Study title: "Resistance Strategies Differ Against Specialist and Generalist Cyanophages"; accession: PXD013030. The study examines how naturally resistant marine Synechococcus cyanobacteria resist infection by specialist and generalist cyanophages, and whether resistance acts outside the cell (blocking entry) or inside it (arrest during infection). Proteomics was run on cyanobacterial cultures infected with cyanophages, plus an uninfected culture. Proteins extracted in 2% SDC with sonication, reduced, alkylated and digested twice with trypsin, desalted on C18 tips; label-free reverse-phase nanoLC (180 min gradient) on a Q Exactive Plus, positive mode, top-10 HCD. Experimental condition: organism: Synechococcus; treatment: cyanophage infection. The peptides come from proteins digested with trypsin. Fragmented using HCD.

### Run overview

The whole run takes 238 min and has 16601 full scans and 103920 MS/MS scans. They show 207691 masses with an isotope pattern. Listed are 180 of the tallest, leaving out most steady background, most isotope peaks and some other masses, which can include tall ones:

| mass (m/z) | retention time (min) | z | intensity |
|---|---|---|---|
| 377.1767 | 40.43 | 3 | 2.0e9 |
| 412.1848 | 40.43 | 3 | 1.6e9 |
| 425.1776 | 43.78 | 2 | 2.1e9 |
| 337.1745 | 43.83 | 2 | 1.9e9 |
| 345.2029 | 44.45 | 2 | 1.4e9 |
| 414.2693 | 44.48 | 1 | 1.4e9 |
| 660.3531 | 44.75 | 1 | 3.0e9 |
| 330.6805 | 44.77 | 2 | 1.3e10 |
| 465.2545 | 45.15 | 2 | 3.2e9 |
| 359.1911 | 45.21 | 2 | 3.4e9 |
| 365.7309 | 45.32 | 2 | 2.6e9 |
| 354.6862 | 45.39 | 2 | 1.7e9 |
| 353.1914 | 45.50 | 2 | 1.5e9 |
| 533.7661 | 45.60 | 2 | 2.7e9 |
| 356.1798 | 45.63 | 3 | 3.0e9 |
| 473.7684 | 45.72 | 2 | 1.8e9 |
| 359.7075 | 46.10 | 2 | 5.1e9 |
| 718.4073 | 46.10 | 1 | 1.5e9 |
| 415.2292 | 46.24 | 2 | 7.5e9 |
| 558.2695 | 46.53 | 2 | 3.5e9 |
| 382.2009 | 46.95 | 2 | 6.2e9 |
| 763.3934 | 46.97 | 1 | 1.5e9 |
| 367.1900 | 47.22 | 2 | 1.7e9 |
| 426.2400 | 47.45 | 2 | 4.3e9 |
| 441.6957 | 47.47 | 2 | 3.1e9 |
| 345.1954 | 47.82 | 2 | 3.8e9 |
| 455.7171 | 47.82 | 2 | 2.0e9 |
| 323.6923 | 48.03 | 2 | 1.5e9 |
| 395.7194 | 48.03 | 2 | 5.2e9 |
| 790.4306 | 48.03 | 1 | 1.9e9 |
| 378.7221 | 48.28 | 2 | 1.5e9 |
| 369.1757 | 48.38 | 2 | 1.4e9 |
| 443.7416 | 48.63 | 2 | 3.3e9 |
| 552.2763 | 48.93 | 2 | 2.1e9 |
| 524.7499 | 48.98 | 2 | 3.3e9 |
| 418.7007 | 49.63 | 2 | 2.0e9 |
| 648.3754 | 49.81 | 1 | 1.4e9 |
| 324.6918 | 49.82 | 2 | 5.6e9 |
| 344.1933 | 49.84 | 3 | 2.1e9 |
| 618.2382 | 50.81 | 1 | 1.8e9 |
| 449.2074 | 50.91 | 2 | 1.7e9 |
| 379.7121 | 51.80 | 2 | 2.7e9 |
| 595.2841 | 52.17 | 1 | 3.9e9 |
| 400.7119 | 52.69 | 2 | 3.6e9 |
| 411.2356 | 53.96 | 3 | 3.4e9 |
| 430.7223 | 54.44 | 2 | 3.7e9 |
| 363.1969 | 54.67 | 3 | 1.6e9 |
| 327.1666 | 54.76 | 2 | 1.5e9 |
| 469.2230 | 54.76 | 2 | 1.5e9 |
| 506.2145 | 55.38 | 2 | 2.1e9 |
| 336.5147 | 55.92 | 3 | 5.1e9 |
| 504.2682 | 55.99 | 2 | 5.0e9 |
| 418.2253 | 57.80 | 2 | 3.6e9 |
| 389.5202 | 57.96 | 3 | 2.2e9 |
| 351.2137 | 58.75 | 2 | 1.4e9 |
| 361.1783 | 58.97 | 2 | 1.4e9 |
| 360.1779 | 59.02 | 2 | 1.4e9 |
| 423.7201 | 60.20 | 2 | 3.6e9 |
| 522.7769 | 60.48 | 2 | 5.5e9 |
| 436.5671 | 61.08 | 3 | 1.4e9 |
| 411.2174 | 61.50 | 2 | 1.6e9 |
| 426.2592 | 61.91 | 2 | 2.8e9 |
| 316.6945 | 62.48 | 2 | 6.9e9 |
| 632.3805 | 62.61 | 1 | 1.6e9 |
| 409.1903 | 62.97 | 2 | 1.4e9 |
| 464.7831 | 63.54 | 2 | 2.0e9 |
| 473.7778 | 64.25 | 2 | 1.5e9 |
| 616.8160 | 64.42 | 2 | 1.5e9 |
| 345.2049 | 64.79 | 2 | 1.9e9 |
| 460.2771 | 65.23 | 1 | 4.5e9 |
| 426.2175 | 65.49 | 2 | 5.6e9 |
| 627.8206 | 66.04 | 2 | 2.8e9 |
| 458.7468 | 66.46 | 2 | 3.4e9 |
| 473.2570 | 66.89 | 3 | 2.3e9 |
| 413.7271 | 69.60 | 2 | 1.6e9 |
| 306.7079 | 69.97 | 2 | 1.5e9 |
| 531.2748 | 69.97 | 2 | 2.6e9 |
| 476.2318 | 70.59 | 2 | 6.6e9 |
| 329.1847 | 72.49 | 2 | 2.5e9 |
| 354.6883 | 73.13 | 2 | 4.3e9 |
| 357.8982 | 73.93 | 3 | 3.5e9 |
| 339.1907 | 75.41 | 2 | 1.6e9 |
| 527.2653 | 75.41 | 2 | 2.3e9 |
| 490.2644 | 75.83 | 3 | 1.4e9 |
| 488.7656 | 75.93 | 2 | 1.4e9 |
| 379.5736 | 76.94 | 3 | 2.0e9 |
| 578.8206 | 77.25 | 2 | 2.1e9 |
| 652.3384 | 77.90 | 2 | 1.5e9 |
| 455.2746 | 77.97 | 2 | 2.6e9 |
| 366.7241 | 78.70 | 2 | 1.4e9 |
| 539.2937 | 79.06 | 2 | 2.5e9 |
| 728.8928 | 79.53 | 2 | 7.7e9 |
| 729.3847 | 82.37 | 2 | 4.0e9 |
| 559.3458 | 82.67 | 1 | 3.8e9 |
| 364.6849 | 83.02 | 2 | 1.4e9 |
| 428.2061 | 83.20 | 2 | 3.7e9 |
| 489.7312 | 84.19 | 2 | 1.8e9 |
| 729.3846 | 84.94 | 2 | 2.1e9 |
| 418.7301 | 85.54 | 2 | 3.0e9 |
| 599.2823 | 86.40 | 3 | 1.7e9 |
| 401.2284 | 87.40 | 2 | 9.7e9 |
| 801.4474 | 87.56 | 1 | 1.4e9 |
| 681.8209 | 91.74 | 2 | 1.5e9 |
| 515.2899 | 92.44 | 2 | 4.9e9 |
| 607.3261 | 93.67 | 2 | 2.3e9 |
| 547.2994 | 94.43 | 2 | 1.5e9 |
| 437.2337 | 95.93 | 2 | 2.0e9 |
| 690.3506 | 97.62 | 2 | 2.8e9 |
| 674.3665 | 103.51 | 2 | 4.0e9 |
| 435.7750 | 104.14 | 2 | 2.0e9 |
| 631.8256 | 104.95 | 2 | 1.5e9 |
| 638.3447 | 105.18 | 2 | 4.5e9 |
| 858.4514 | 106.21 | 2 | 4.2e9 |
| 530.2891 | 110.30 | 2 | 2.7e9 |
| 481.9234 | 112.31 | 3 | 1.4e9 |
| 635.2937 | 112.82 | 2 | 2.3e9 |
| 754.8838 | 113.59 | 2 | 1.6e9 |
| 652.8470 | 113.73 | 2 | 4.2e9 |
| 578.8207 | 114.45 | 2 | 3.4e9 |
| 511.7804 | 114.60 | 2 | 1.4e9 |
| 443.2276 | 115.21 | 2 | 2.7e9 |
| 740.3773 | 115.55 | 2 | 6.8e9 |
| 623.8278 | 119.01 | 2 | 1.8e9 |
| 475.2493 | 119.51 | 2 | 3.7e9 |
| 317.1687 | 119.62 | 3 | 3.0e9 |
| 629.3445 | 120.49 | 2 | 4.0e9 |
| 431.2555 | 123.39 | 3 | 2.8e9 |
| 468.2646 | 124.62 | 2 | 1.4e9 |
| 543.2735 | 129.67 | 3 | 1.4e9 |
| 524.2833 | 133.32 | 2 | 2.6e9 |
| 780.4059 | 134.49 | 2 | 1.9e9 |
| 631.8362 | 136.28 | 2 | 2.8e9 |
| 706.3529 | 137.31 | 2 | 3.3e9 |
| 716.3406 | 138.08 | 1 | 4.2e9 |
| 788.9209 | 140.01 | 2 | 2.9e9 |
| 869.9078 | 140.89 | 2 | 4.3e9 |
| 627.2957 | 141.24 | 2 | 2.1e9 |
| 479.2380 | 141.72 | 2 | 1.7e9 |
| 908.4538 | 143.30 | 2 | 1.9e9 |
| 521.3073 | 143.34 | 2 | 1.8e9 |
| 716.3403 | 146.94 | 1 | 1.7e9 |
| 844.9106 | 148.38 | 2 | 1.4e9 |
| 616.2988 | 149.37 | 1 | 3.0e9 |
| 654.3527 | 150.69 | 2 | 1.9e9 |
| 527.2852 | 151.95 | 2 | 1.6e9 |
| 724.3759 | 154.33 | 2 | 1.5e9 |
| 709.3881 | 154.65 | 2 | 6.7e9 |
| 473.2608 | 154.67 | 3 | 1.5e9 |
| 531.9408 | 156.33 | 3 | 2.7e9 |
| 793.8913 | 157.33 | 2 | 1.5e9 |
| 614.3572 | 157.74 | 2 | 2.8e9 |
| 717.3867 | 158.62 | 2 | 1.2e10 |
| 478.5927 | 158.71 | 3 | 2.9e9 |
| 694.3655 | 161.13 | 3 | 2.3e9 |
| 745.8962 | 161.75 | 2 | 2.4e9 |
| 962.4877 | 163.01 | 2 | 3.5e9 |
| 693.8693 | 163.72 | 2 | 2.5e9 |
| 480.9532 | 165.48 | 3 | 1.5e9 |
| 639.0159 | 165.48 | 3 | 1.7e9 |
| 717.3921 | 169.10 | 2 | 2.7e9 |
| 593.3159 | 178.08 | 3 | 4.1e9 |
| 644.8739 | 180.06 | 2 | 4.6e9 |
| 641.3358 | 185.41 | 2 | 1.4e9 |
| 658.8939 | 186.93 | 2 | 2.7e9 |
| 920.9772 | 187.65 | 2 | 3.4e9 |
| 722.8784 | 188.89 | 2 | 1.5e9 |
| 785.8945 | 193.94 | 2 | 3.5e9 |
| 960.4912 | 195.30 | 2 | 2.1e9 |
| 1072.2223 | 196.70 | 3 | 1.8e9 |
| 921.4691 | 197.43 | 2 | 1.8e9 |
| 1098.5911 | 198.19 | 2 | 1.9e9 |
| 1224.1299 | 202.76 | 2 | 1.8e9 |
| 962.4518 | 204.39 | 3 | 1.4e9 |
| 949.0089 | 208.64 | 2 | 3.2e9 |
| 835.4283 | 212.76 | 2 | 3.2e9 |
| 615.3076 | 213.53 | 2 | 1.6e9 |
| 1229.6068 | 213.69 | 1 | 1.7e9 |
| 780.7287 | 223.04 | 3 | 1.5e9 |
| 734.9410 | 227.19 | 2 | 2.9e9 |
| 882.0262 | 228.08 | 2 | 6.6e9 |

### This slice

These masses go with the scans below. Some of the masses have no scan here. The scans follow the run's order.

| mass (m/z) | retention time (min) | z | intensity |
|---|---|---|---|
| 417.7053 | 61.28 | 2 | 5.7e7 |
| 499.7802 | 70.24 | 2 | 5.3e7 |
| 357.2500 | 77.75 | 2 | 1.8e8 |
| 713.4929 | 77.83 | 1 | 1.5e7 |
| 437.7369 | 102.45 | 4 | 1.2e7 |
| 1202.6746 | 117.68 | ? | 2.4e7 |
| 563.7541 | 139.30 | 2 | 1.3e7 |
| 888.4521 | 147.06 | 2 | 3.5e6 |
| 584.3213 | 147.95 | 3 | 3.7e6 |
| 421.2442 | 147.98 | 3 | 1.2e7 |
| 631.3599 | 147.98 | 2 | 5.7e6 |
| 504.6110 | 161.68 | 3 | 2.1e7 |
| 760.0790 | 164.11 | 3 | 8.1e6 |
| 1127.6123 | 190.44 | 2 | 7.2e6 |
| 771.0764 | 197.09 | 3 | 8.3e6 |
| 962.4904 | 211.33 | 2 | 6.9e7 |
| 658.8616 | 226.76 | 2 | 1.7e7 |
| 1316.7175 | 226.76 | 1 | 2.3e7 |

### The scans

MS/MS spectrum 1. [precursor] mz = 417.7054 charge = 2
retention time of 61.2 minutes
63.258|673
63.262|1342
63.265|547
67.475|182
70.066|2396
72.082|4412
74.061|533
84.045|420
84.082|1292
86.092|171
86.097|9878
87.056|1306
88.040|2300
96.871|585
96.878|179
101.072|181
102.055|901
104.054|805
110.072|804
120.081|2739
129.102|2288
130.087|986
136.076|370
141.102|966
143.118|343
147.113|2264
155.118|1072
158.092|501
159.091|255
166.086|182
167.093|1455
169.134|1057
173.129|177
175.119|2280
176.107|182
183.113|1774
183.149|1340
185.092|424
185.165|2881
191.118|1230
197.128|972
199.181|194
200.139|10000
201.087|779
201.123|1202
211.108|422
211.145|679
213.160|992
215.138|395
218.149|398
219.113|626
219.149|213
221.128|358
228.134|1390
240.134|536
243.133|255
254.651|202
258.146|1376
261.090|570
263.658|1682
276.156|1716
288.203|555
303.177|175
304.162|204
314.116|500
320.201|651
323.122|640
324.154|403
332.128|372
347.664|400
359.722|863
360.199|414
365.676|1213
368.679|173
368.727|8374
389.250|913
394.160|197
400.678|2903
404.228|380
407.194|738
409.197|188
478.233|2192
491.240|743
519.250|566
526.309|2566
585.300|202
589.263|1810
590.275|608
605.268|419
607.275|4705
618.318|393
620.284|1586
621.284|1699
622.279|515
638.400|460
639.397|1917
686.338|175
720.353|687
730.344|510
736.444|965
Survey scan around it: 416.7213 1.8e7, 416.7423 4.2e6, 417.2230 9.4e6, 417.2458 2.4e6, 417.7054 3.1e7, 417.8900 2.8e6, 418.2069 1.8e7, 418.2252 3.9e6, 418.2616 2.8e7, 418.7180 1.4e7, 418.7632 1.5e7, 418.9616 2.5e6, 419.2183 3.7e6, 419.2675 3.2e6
Fragment assignments: no ion series assigned
Rank 1: none found

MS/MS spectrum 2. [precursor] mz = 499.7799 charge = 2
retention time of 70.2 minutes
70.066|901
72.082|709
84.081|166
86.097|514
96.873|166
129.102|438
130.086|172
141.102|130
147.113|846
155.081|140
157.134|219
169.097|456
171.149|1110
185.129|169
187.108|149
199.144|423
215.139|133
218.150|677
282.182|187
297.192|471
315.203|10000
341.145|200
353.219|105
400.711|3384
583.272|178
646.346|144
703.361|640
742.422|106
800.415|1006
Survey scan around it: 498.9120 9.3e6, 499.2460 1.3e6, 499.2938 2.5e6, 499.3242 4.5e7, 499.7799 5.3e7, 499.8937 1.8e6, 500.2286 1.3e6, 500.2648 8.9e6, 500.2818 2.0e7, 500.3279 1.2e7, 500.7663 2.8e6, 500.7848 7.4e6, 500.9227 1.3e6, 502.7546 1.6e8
Fragment assignments: [(147.113, "y1"), (218.150, "y2"), (646.346, "y6"), (703.361, "y7"), (800.415, "y8"), (400.711, "y8^2+"), (199.144, "b2"), (353.219, "b4"), (129.102, "y1-18"), (130.086, "y1-17"), (171.149, "a2"), (155.081, "int. PG"), (341.145, "int. PGGE"), (583.272, "int. PGGEIE"), (70.066, "imm P"), (72.082, "imm V"), (84.081, "imm K-17"), (86.097, "imm L/I")]
Rank 1: VVPGGEIEAK - 99%

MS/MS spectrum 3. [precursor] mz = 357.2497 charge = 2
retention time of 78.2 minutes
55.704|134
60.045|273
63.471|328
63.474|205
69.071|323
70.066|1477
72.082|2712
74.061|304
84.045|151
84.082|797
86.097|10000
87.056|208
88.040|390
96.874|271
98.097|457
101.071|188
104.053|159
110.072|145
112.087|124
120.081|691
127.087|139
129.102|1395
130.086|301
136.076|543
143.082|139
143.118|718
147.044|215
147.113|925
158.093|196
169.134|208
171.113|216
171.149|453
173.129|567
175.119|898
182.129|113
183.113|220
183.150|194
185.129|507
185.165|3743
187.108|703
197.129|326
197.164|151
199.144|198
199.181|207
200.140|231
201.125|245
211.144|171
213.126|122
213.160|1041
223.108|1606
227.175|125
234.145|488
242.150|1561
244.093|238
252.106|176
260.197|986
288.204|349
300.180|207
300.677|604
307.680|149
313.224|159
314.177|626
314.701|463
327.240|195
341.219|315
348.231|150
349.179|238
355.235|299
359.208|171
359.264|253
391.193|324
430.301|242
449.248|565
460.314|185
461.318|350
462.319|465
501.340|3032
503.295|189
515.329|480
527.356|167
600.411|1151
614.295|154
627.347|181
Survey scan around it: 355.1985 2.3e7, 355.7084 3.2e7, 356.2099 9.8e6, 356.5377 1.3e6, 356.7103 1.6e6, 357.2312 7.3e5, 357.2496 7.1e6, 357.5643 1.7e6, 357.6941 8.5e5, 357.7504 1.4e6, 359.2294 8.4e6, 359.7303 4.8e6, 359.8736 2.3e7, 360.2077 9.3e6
Fragment assignments: [(147.113, "y1"), (260.197, "y2"), (359.264, "y3"), (430.301, "y4"), (501.340, "y5"), (600.411, "y6"), (213.160, "b2"), (355.235, "b4"), (129.102, "y1-18"), (130.086, "y1-17"), (185.165, "a2"), (327.240, "a4"), (143.082, "int. AA"), (143.118, "int. VA-28"), (171.113, "int. VA"), (242.150, "int. VAA"), (341.219, "int. VAAV"), (72.082, "imm V"), (84.082, "imm K-17"), (86.097, "imm L/I")]
Rank 1: IVAAVIK - 99%

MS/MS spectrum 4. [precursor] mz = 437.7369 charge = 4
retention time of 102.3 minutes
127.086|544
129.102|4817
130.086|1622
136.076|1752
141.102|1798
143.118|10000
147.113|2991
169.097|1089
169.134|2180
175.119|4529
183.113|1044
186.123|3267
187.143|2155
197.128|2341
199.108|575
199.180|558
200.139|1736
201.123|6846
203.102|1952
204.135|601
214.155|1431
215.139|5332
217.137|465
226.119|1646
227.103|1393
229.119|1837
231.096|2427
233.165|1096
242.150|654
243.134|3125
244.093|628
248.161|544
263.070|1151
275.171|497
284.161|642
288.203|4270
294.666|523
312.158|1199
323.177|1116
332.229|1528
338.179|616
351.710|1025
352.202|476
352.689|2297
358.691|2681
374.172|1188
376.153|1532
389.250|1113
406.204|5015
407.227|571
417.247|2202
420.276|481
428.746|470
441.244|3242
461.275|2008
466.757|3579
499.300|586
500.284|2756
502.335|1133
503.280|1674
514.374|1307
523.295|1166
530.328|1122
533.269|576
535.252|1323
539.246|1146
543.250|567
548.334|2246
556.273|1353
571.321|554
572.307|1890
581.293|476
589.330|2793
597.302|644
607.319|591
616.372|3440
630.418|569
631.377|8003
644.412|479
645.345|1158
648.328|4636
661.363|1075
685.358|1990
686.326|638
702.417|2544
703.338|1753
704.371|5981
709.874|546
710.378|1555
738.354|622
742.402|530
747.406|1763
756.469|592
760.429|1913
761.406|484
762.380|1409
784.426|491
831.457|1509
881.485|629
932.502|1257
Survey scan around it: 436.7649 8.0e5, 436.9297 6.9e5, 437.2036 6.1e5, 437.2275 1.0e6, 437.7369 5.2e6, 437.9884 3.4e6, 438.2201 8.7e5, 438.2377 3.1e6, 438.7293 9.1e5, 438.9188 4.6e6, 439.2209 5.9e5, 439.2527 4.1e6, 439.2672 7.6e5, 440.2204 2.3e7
Fragment assignments: [(147.113, "y1"), (332.229, "y2"), (461.275, "y3"), (589.330, "y4"), (702.417, "y5"), (351.710, "y5^2+"), (831.457, "y6"), (932.502, "y7"), (466.757, "y7^2+"), (523.295, "y8^2+"), (661.363, "y10^2+"), (441.244, "y10^3+"), (709.874, "y11^2+"), (556.273, "b5"), (703.338, "b6"), (129.102, "y1-18"), (130.086, "y1-17"), (571.321, "y4-18"), (572.307, "y4-17"), (407.227, "y6-18^2+"), (539.246, "b5-17"), (686.326, "b6-17")]
Rank 1: SNKPEFITEIQEK[Carbamidomethyl]K - 75% / something else - 25%

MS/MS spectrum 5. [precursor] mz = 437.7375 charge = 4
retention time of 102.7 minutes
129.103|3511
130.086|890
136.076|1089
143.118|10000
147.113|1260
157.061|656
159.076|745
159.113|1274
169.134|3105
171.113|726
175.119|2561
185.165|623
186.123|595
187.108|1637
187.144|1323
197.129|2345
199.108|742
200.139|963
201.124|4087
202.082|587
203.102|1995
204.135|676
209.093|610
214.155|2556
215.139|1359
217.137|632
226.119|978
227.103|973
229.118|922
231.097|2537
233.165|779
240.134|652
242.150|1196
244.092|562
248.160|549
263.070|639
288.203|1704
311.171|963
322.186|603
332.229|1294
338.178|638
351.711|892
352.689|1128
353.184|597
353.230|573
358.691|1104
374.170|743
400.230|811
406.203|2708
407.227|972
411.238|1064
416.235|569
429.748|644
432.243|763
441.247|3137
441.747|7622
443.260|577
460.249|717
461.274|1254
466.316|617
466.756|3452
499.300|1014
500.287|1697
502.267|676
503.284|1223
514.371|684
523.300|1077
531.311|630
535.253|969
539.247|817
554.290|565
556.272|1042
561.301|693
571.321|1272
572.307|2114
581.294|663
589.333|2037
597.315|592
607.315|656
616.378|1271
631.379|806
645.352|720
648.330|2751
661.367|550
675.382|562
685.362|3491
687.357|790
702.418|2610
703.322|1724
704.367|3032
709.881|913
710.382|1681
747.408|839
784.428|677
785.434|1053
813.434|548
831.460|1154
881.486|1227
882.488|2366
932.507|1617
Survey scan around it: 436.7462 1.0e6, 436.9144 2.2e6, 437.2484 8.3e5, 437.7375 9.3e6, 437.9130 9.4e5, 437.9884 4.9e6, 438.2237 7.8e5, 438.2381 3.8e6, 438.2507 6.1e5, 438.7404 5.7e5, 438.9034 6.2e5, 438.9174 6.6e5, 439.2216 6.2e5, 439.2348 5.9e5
Fragment assignments: [(147.113, "y1"), (332.229, "y2"), (461.274, "y3"), (589.333, "y4"), (702.418, "y5"), (351.711, "y5^2+"), (831.460, "y6"), (416.235, "y6^2+"), (932.507, "y7"), (466.756, "y7^2+"), (523.300, "y8^2+"), (709.881, "y11^2+"), (202.082, "b2"), (556.272, "b5"), (129.103, "y1-18"), (130.086, "y1-17"), (443.260, "y3-18"), (571.321, "y4-18"), (572.307, "y4-17"), (407.227, "y6-18^2+"), (539.247, "b5-17")]
Rank 1: SNKPEFITEIQEK[Carbamidomethyl]K - 70% / something else - 30%

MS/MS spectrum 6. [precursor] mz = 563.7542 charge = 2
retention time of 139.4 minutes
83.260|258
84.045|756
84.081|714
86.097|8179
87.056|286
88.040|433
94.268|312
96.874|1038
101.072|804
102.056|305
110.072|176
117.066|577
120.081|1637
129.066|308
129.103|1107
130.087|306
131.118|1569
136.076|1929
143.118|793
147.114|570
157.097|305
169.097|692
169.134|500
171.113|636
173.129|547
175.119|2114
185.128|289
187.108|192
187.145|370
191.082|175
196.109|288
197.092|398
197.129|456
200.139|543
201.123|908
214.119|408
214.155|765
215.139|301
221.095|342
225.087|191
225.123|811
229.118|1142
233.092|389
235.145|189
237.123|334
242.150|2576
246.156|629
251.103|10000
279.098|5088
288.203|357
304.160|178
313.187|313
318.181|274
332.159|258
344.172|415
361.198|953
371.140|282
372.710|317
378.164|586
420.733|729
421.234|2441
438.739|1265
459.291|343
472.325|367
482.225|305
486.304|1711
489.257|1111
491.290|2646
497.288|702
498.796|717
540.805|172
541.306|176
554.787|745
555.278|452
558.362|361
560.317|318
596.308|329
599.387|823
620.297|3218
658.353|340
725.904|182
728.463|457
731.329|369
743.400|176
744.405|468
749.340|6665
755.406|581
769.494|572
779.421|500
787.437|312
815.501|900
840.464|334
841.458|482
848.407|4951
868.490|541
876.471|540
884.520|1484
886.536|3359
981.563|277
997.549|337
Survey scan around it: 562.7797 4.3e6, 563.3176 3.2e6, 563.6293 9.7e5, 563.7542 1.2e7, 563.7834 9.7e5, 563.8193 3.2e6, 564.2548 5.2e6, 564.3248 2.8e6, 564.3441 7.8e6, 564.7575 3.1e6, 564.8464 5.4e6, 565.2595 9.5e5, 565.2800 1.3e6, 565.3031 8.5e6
Fragment assignments: [(175.119, "y1"), (361.198, "y2"), (489.257, "y3"), (620.297, "y4"), (749.340, "y5"), (848.407, "y6"), (279.098, "b2"), (378.164, "b3"), (344.172, "y2-17"), (731.329, "y5-18"), (88.040, "a1"), (251.103, "a2"), (84.045, "imm E-18"), (101.072, "imm Q"), (102.056, "imm E"), (136.076, "imm Y")]
Rank 1: DYVEMQWR - 99%
Looks chimeric with: LQASGLVQALK/2 at m/z 564.34, with y1 147.114, b2 242.150, b3 313.187, y4 459.291, y5 558.362, y7 728.463, y8 815.501, b9 868.490, y9 886.536

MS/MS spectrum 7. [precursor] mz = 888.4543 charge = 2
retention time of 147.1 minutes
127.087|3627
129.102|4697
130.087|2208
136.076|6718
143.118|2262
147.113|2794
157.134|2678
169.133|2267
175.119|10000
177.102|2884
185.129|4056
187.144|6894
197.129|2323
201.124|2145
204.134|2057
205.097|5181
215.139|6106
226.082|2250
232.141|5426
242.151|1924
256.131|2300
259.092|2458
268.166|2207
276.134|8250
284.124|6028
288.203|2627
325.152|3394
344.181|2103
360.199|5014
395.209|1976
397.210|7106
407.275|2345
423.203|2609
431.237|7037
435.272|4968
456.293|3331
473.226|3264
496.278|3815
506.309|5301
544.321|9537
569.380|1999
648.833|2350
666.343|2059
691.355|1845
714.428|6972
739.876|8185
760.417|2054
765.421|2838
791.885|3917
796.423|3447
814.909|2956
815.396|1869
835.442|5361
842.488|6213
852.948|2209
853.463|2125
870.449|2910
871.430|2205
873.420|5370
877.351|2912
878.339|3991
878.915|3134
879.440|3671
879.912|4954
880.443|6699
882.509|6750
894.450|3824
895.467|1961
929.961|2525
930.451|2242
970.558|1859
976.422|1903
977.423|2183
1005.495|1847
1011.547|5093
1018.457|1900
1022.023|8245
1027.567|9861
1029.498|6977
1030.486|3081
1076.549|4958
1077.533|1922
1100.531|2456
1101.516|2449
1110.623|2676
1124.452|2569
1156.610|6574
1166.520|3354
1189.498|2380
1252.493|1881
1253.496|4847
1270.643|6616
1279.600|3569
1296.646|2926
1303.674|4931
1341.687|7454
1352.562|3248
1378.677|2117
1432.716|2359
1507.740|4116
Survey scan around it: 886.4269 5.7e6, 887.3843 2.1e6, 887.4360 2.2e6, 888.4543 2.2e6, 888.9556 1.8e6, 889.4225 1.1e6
Fragment assignments: [(175.119, "y1"), (232.141, "y2"), (360.199, "y3"), (431.237, "y4"), (544.321, "y5"), (714.428, "y7"), (842.488, "y8"), (1027.567, "y10"), (1156.610, "y11"), (1303.674, "y12"), (1432.716, "y13"), (215.139, "b2"), (344.181, "b3"), (473.226, "b4"), (197.129, "b2-18"), (187.144, "a2"), (879.440, "precursor-18^2+")]
Rank 1: TLEEFEGQQGILAQGR - 99%

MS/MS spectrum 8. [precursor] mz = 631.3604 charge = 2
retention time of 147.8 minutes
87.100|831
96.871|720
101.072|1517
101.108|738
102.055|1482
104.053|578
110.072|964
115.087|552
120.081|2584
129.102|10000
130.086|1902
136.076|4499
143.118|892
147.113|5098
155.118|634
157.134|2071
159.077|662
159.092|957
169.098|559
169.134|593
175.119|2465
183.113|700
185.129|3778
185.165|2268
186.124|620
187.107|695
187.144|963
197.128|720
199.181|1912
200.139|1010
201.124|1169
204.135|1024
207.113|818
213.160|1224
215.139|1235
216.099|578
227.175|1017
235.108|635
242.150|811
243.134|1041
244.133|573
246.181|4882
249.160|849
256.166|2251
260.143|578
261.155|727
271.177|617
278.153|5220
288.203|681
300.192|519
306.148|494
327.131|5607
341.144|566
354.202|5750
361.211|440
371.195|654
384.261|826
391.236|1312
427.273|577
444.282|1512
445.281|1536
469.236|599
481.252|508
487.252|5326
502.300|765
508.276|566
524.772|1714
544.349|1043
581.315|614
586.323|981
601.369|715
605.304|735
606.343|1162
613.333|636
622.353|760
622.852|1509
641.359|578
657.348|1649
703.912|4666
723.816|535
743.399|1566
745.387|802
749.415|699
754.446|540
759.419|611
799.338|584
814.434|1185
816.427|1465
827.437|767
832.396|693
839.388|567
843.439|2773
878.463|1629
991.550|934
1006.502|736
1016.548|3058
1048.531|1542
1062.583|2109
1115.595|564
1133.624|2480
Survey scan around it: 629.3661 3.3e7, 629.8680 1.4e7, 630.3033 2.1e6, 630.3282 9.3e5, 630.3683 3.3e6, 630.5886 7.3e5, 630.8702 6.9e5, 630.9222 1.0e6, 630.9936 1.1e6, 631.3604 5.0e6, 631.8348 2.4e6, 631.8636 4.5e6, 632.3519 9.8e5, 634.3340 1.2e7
Fragment assignments: [(147.113, "y1"), (246.181, "y2"), (361.211, "y3"), (508.276, "y4"), (749.415, "y6"), (878.463, "y7"), (991.550, "y8"), (1062.583, "y9"), (1133.624, "y10"), (200.139, "b2"), (271.177, "b3"), (384.261, "b4"), (641.359, "b6"), (754.446, "b7"), (1016.548, "b9"), (129.102, "y1-18"), (130.086, "y1-17"), (183.113, "b2-17"), (101.108, "a1"), (622.353, "precursor-18^2+"), (622.852, "precursor-17^2+"), (256.166, "int. AAI"), (371.195, "int. IEQ"), (101.072, "imm Q"), (102.055, "imm E"), (120.081, "imm F")]
Rank 1: KAAIEQLFDVK - 99%

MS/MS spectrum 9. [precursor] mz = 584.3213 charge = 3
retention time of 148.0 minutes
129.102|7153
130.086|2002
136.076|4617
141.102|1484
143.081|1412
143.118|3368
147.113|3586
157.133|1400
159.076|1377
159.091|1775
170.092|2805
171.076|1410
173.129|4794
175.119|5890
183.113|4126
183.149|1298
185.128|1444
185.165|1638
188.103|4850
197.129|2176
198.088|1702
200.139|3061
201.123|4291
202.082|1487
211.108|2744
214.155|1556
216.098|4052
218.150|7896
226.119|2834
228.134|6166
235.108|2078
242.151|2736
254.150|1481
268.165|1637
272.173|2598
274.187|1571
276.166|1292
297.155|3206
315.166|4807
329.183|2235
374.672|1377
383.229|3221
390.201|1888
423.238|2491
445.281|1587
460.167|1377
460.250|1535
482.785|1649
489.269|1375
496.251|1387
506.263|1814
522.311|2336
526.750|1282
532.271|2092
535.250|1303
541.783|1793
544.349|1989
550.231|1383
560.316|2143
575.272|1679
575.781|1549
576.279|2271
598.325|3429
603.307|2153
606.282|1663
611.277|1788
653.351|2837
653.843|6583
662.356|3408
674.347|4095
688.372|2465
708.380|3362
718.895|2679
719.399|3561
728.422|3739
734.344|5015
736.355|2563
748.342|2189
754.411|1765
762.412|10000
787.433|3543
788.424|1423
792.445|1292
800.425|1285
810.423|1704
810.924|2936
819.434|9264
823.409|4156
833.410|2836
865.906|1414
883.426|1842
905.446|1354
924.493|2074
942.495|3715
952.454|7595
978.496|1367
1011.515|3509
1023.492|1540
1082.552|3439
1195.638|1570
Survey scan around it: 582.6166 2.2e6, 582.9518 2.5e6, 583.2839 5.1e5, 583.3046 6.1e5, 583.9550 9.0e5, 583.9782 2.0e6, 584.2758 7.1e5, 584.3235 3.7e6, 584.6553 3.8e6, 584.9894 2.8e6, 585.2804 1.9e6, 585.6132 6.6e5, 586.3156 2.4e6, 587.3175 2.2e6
Fragment assignments: [(147.113, "y1"), (218.150, "y2"), (390.201, "y4"), (489.269, "y5"), (603.307, "y6"), (674.347, "y7"), (787.433, "y8"), (924.493, "y9"), (1011.515, "y10"), (506.263, "y10^2+"), (1082.552, "y11"), (541.783, "y11^2+"), (1195.638, "y12"), (598.325, "y12^2+"), (662.356, "y13^2+"), (718.895, "y14^2+"), (762.412, "y15^2+"), (819.434, "y16^2+"), (228.134, "b2"), (315.166, "b3"), (129.102, "y1-18"), (130.086, "y1-17"), (201.123, "y2-17"), (653.351, "y13-18^2+"), (653.843, "y13-17^2+"), (810.924, "y16-17^2+"), (211.108, "b2-17"), (297.155, "b3-18"), (810.423, "b8-17"), (200.139, "a2"), (329.183, "int. SLQ"), (719.399, "y14^2+ iso1")]
Rank 1: INSLQLASHLANVGDAK - 99%

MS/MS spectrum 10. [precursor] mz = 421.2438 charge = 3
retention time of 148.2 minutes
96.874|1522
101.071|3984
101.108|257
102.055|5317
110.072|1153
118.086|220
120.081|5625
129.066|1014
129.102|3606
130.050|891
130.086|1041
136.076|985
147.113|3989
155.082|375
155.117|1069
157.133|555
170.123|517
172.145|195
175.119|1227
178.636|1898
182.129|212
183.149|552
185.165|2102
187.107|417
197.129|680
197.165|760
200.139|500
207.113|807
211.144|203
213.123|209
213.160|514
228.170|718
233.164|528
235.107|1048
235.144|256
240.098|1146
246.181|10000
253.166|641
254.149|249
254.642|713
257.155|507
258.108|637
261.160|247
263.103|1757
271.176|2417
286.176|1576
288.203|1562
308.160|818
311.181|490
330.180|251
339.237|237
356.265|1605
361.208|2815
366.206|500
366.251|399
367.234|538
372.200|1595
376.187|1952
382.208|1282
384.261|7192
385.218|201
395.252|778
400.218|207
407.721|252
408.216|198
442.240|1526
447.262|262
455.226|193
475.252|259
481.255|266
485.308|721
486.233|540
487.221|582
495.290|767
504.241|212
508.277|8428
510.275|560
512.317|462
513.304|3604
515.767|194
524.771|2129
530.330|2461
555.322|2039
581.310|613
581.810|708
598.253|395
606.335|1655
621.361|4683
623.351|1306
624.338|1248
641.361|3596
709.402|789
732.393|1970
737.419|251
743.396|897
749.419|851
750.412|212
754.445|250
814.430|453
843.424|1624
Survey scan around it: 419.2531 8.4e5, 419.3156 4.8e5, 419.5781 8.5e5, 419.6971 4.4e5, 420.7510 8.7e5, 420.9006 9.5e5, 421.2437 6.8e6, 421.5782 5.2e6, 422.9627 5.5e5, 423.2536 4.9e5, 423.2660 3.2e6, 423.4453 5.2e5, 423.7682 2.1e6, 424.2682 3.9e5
Same neutral mass as scan 8, at another charge and at about the same time. Recurring here: that scan's b4, b6, b7, y1, y2, y3, y4 and y6.
Fragment assignments: [(147.113, "y1"), (246.181, "y2"), (361.208, "y3"), (508.277, "y4"), (254.642, "y4^2+"), (621.361, "y5"), (311.181, "y5^2+"), (749.419, "y6"), (200.139, "b2"), (271.176, "b3"), (384.261, "b4"), (513.304, "b5"), (257.155, "b5^2+"), (641.361, "b6"), (754.445, "b7"), (129.102, "y1-18"), (130.086, "y1-17"), (228.170, "y2-18"), (732.393, "y6-17"), (366.206, "y6-18^2+"), (182.129, "b2-18"), (253.166, "b3-18"), (254.149, "b3-17"), (366.251, "b4-18"), (367.234, "b4-17"), (495.290, "b5-18"), (623.351, "b6-18"), (624.338, "b6-17"), (737.419, "b7-17"), (101.108, "a1"), (172.145, "a2"), (356.265, "a4"), (485.308, "a5"), (233.164, "int. LF-28"), (235.107, "int. FD-28"), (240.098, "int. EQ-18"), (258.108, "int. EQ"), (261.160, "int. LF"), (263.103, "int. FD"), (376.187, "int. LFD"), (475.252, "int. LFDV"), (101.071, "imm Q"), (102.055, "imm E"), (120.081, "imm F")]
Rank 1: KAAIEQLFDVK - 99%

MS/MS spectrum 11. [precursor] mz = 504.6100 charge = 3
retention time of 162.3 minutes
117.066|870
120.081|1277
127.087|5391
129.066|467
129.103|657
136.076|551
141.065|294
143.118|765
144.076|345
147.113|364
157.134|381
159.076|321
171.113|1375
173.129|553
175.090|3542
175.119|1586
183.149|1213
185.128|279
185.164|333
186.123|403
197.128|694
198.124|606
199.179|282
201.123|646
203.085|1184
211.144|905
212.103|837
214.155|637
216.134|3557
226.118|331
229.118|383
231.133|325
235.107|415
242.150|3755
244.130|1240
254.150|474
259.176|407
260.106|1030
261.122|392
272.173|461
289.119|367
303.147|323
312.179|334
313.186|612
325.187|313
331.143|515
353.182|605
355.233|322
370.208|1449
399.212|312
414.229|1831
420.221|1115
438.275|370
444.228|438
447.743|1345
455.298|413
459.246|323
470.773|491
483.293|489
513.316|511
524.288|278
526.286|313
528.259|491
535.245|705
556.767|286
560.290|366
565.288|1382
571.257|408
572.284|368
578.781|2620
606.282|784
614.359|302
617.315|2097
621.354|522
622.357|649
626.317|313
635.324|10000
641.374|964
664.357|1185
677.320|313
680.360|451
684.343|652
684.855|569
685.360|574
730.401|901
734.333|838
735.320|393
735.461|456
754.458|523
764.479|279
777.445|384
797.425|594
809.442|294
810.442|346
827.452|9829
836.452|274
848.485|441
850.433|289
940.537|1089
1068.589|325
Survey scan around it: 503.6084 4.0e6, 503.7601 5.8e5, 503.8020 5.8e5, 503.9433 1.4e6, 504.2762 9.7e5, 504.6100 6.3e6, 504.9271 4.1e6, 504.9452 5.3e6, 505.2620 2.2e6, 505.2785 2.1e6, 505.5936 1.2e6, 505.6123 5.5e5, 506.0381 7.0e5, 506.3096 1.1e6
Fragment assignments: [(175.119, "y1"), (312.179, "y2"), (459.246, "y3"), (560.290, "y4"), (617.315, "y5"), (730.401, "y6"), (827.452, "y7"), (414.229, "y7^2+"), (940.537, "y8"), (470.773, "y8^2+"), (1068.589, "y9"), (203.085, "b2"), (260.106, "b3"), (331.143, "b4"), (444.228, "b5"), (572.284, "b6"), (809.442, "y7-18"), (526.286, "y9-17^2+"), (175.090, "a2"), (303.147, "a4"), (242.150, "int. GAL"), (313.186, "int. ALQ"), (355.233, "int. LQI"), (370.208, "int. GALQ"), (120.081, "imm F")]
Rank 1: AMGALQIPIGTFHR - 99%

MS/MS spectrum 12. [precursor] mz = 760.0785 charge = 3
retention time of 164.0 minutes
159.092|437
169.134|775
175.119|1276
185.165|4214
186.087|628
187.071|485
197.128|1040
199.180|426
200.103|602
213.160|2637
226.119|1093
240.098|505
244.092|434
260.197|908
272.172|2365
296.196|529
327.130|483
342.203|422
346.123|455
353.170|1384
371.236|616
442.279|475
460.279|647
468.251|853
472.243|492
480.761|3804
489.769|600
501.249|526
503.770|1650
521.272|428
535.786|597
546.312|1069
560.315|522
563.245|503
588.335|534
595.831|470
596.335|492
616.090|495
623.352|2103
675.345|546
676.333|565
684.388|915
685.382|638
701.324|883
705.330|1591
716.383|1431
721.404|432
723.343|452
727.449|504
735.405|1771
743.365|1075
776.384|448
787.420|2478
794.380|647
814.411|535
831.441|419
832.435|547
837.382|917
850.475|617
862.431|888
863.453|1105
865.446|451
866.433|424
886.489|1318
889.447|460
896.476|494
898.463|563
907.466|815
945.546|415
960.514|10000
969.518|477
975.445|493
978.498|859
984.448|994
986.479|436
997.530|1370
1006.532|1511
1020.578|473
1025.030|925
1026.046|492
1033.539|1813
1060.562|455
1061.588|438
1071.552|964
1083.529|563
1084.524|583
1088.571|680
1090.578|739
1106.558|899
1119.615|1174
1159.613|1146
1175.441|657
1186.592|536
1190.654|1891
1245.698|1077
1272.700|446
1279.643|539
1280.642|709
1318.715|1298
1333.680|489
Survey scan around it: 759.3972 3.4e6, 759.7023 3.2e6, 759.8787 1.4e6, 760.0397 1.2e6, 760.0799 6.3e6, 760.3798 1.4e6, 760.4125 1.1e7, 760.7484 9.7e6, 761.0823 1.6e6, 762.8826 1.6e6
Fragment assignments: [(260.197, "y2"), (460.279, "y4"), (588.335, "y5"), (735.405, "y6"), (960.514, "y8"), (480.761, "y8^2+"), (1088.571, "y9"), (1159.613, "y10"), (1272.700, "y11"), (1033.539, "y18^2+"), (213.160, "b2"), (342.203, "b3"), (468.251, "b8^2+"), (1006.532, "b9"), (503.770, "b9^2+"), (1119.615, "b10"), (560.315, "b10^2+"), (1190.654, "b11"), (595.831, "b11^2+"), (1318.715, "b12"), (472.243, "y8-17^2+"), (1071.552, "y9-17"), (535.786, "y9-18^2+"), (896.476, "y16-17^2+"), (1025.030, "y18-17^2+"), (185.165, "a2"), (200.103, "int. AQ"), (226.119, "int. QP"), (501.249, "int. QPQF"), (701.324, "int. PQFQAE"), (596.335, "b11^2+ iso1")]
Rank 1: VLEQQLSHALAQPQFQAELK - 99%

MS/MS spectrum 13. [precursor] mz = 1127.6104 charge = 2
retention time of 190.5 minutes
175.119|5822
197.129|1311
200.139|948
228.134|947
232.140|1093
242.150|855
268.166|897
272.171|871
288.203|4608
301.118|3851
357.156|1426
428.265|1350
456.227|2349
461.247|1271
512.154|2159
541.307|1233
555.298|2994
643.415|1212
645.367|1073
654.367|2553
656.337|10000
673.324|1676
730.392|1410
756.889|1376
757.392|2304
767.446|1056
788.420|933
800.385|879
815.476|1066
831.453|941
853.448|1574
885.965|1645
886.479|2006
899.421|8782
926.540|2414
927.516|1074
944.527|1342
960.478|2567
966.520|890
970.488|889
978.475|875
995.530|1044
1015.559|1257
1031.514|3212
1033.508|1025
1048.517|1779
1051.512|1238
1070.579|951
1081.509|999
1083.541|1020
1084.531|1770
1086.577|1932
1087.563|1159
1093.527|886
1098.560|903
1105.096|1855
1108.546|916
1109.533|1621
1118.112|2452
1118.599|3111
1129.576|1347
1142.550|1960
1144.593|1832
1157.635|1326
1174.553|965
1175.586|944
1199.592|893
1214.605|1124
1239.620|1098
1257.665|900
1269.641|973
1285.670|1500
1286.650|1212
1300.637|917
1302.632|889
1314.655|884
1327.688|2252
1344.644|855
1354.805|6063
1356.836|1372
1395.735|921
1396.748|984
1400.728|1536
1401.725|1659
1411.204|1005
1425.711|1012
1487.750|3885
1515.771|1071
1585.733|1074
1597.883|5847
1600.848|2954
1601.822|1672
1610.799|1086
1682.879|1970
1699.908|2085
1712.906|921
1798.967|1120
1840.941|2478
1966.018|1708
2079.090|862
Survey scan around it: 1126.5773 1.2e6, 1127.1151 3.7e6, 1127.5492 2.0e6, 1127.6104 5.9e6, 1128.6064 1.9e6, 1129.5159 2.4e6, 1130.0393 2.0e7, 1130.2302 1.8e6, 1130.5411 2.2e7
Fragment assignments: [(175.119, "y1"), (288.203, "y2"), (645.367, "y5"), (815.476, "y7"), (944.527, "y8"), (1015.559, "y9"), (1086.577, "y10"), (1157.635, "y11"), (1285.670, "y12"), (1400.728, "y13"), (1487.750, "y14"), (1600.848, "y15"), (1699.908, "y16"), (1798.967, "y17"), (197.129, "b2"), (357.156, "b3"), (456.227, "b4"), (555.298, "b5"), (654.367, "b6"), (767.446, "b7"), (1239.620, "b12"), (1682.879, "y16-17"), (1118.599, "precursor-18^2+"), (1401.725, "y13 iso1")]
Rank 1: PVC[Carbamidomethyl]VVVLSDQAAAEGLTQQLR - 90%

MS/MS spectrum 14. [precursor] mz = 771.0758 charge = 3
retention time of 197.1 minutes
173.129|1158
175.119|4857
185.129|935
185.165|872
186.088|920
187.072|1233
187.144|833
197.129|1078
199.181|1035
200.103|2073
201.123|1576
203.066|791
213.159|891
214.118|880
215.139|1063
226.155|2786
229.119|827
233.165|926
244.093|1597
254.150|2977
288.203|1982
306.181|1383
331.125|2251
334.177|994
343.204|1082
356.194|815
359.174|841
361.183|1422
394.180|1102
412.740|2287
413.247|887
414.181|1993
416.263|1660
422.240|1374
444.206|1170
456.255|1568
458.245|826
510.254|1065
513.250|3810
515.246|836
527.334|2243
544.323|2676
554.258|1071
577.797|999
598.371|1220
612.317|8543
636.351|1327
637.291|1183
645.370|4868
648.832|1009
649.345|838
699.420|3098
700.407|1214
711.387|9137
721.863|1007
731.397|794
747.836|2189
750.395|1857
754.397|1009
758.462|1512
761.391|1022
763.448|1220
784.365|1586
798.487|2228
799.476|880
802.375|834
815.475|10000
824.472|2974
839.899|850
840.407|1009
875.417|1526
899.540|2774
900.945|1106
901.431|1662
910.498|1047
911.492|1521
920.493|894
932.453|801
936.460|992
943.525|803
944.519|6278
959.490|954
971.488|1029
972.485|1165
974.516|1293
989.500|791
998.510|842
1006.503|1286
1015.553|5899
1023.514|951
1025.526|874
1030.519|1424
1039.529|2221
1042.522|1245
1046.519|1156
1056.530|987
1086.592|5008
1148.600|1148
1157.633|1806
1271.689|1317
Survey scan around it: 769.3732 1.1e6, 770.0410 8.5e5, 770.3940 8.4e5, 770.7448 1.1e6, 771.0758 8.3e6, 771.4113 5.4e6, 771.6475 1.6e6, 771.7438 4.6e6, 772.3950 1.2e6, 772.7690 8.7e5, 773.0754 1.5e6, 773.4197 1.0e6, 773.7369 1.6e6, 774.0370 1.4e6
Relative to scan 13, this peptide measures about 57.00 Da heavier. Shared peaks include scan 13's y1, y2, y5, y7, y8, y9, y10 and y11.
Fragment assignments: [(175.119, "y1"), (288.203, "y2"), (416.263, "y3"), (544.323, "y4"), (645.370, "y5"), (815.475, "y7"), (944.519, "y8"), (1015.553, "y9"), (1086.592, "y10"), (1157.633, "y11"), (254.150, "b2"), (414.181, "b3"), (513.250, "b4"), (612.317, "b5"), (711.387, "b6"), (824.472, "b7"), (226.155, "a2"), (173.129, "int. LS-28"), (185.165, "int. VL-28"), (187.072, "int. EG"), (187.144, "int. LT-28"), (197.129, "int. LT-18"), (200.103, "int. QA"), (201.123, "int. LS"), (203.066, "int. SD"), (213.159, "int. VL"), (214.118, "int. AAA"), (215.139, "int. LT"), (244.093, "int. DQ"), (331.125, "int. SDQ"), (359.174, "int. VC[Carbamidomethyl]V"), (444.206, "int. LSDQ"), (458.245, "int. VC[Carbamidomethyl]VV")]
Rank 1: [Carbamidomethyl]-PVC[Carbamidomethyl]VVVLSDQAAAEGLTQQLR - 70% / something else - 30%

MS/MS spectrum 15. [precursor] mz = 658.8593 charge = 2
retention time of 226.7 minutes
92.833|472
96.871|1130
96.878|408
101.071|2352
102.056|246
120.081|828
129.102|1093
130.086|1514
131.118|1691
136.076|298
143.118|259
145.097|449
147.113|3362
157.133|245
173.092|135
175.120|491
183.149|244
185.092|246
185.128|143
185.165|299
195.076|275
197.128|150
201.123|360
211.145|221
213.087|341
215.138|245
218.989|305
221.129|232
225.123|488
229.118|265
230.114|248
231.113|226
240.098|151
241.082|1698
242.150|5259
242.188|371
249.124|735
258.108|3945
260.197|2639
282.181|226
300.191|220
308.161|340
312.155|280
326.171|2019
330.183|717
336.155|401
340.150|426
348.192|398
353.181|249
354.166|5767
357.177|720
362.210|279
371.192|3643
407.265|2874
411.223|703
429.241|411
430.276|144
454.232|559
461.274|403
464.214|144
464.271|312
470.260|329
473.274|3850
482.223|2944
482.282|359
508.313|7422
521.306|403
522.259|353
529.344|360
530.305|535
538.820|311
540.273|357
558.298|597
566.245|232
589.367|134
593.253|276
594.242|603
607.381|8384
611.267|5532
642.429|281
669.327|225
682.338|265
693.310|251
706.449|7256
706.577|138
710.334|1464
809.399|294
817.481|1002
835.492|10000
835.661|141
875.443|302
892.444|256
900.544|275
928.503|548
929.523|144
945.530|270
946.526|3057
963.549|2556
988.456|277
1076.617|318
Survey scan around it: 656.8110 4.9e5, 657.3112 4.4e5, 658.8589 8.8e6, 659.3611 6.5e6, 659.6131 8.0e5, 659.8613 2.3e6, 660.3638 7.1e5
Fragment assignments: [(147.113, "y1"), (260.197, "y2"), (407.265, "y3"), (508.313, "y4"), (607.381, "y5"), (706.449, "y6"), (835.492, "y7"), (963.549, "y8"), (482.282, "y8^2+"), (538.820, "y9^2+"), (241.082, "b2"), (354.166, "b3"), (482.223, "b4"), (611.267, "b5"), (710.334, "b6"), (809.399, "b7"), (129.102, "y1-18"), (130.086, "y1-17"), (242.188, "y2-18"), (589.367, "y5-18"), (817.481, "y7-18"), (946.526, "y8-17"), (473.274, "y8-18^2+"), (530.305, "y9-17^2+"), (336.155, "b3-18"), (464.214, "b4-18"), (593.253, "b5-18"), (594.242, "b5-17"), (693.310, "b6-17"), (892.444, "b8-18"), (213.087, "a2"), (326.171, "a3"), (454.232, "a4"), (682.338, "a6"), (201.123, "int. VT"), (221.129, "int. TF-28"), (229.118, "int. EV"), (230.114, "int. QE-28"), (231.113, "int. TF-18"), (240.098, "int. QE-18"), (242.150, "int. LQ"), (249.124, "int. TF"), (258.108, "int. QE"), (282.181, "int. VVT-18"), (300.191, "int. VVT"), (330.183, "int. VTF-18"), (348.192, "int. VTF"), (353.181, "int. ELQ-18"), (357.177, "int. QEV"), (362.210, "int. TFL"), (371.192, "int. ELQ"), (461.274, "int. VTFL"), (470.260, "int. LQEV"), (101.071, "imm Q"), (102.056, "imm E"), (120.081, "imm F")]
Rank 1: [Gln->pyro-Glu]-QELQEVVTFLK - 99%

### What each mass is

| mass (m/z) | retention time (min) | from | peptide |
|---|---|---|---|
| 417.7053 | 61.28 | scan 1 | unknown |
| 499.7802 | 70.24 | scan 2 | VVPGGEIEAK |
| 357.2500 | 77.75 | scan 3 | IVAAVIK |
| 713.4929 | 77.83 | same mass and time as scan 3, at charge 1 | IVAAVIK |
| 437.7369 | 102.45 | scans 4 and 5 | SNKPEFITEIQEK[Carbamidomethyl]K (uncertain) |
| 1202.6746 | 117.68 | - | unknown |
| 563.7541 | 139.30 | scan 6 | DYVEMQWR |
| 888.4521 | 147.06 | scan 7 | TLEEFEGQQGILAQGR |
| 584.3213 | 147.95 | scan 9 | INSLQLASHLANVGDAK |
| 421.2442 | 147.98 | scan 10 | KAAIEQLFDVK |
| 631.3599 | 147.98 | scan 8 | KAAIEQLFDVK |
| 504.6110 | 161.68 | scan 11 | AMGALQIPIGTFHR |
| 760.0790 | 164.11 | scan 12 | VLEQQLSHALAQPQFQAELK |
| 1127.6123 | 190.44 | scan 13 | PVC[Carbamidomethyl]VVVLSDQAAAEGLTQQLR |
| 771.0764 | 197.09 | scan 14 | [Carbamidomethyl]-PVC[Carbamidomethyl]VVVLSDQAAAEGLTQQLR (uncertain) |
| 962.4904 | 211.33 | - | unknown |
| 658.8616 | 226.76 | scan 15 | [Gln->pyro-Glu]-QELQEVVTFLK |
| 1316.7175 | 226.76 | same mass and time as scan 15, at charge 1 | [Gln->pyro-Glu]-QELQEVVTFLK |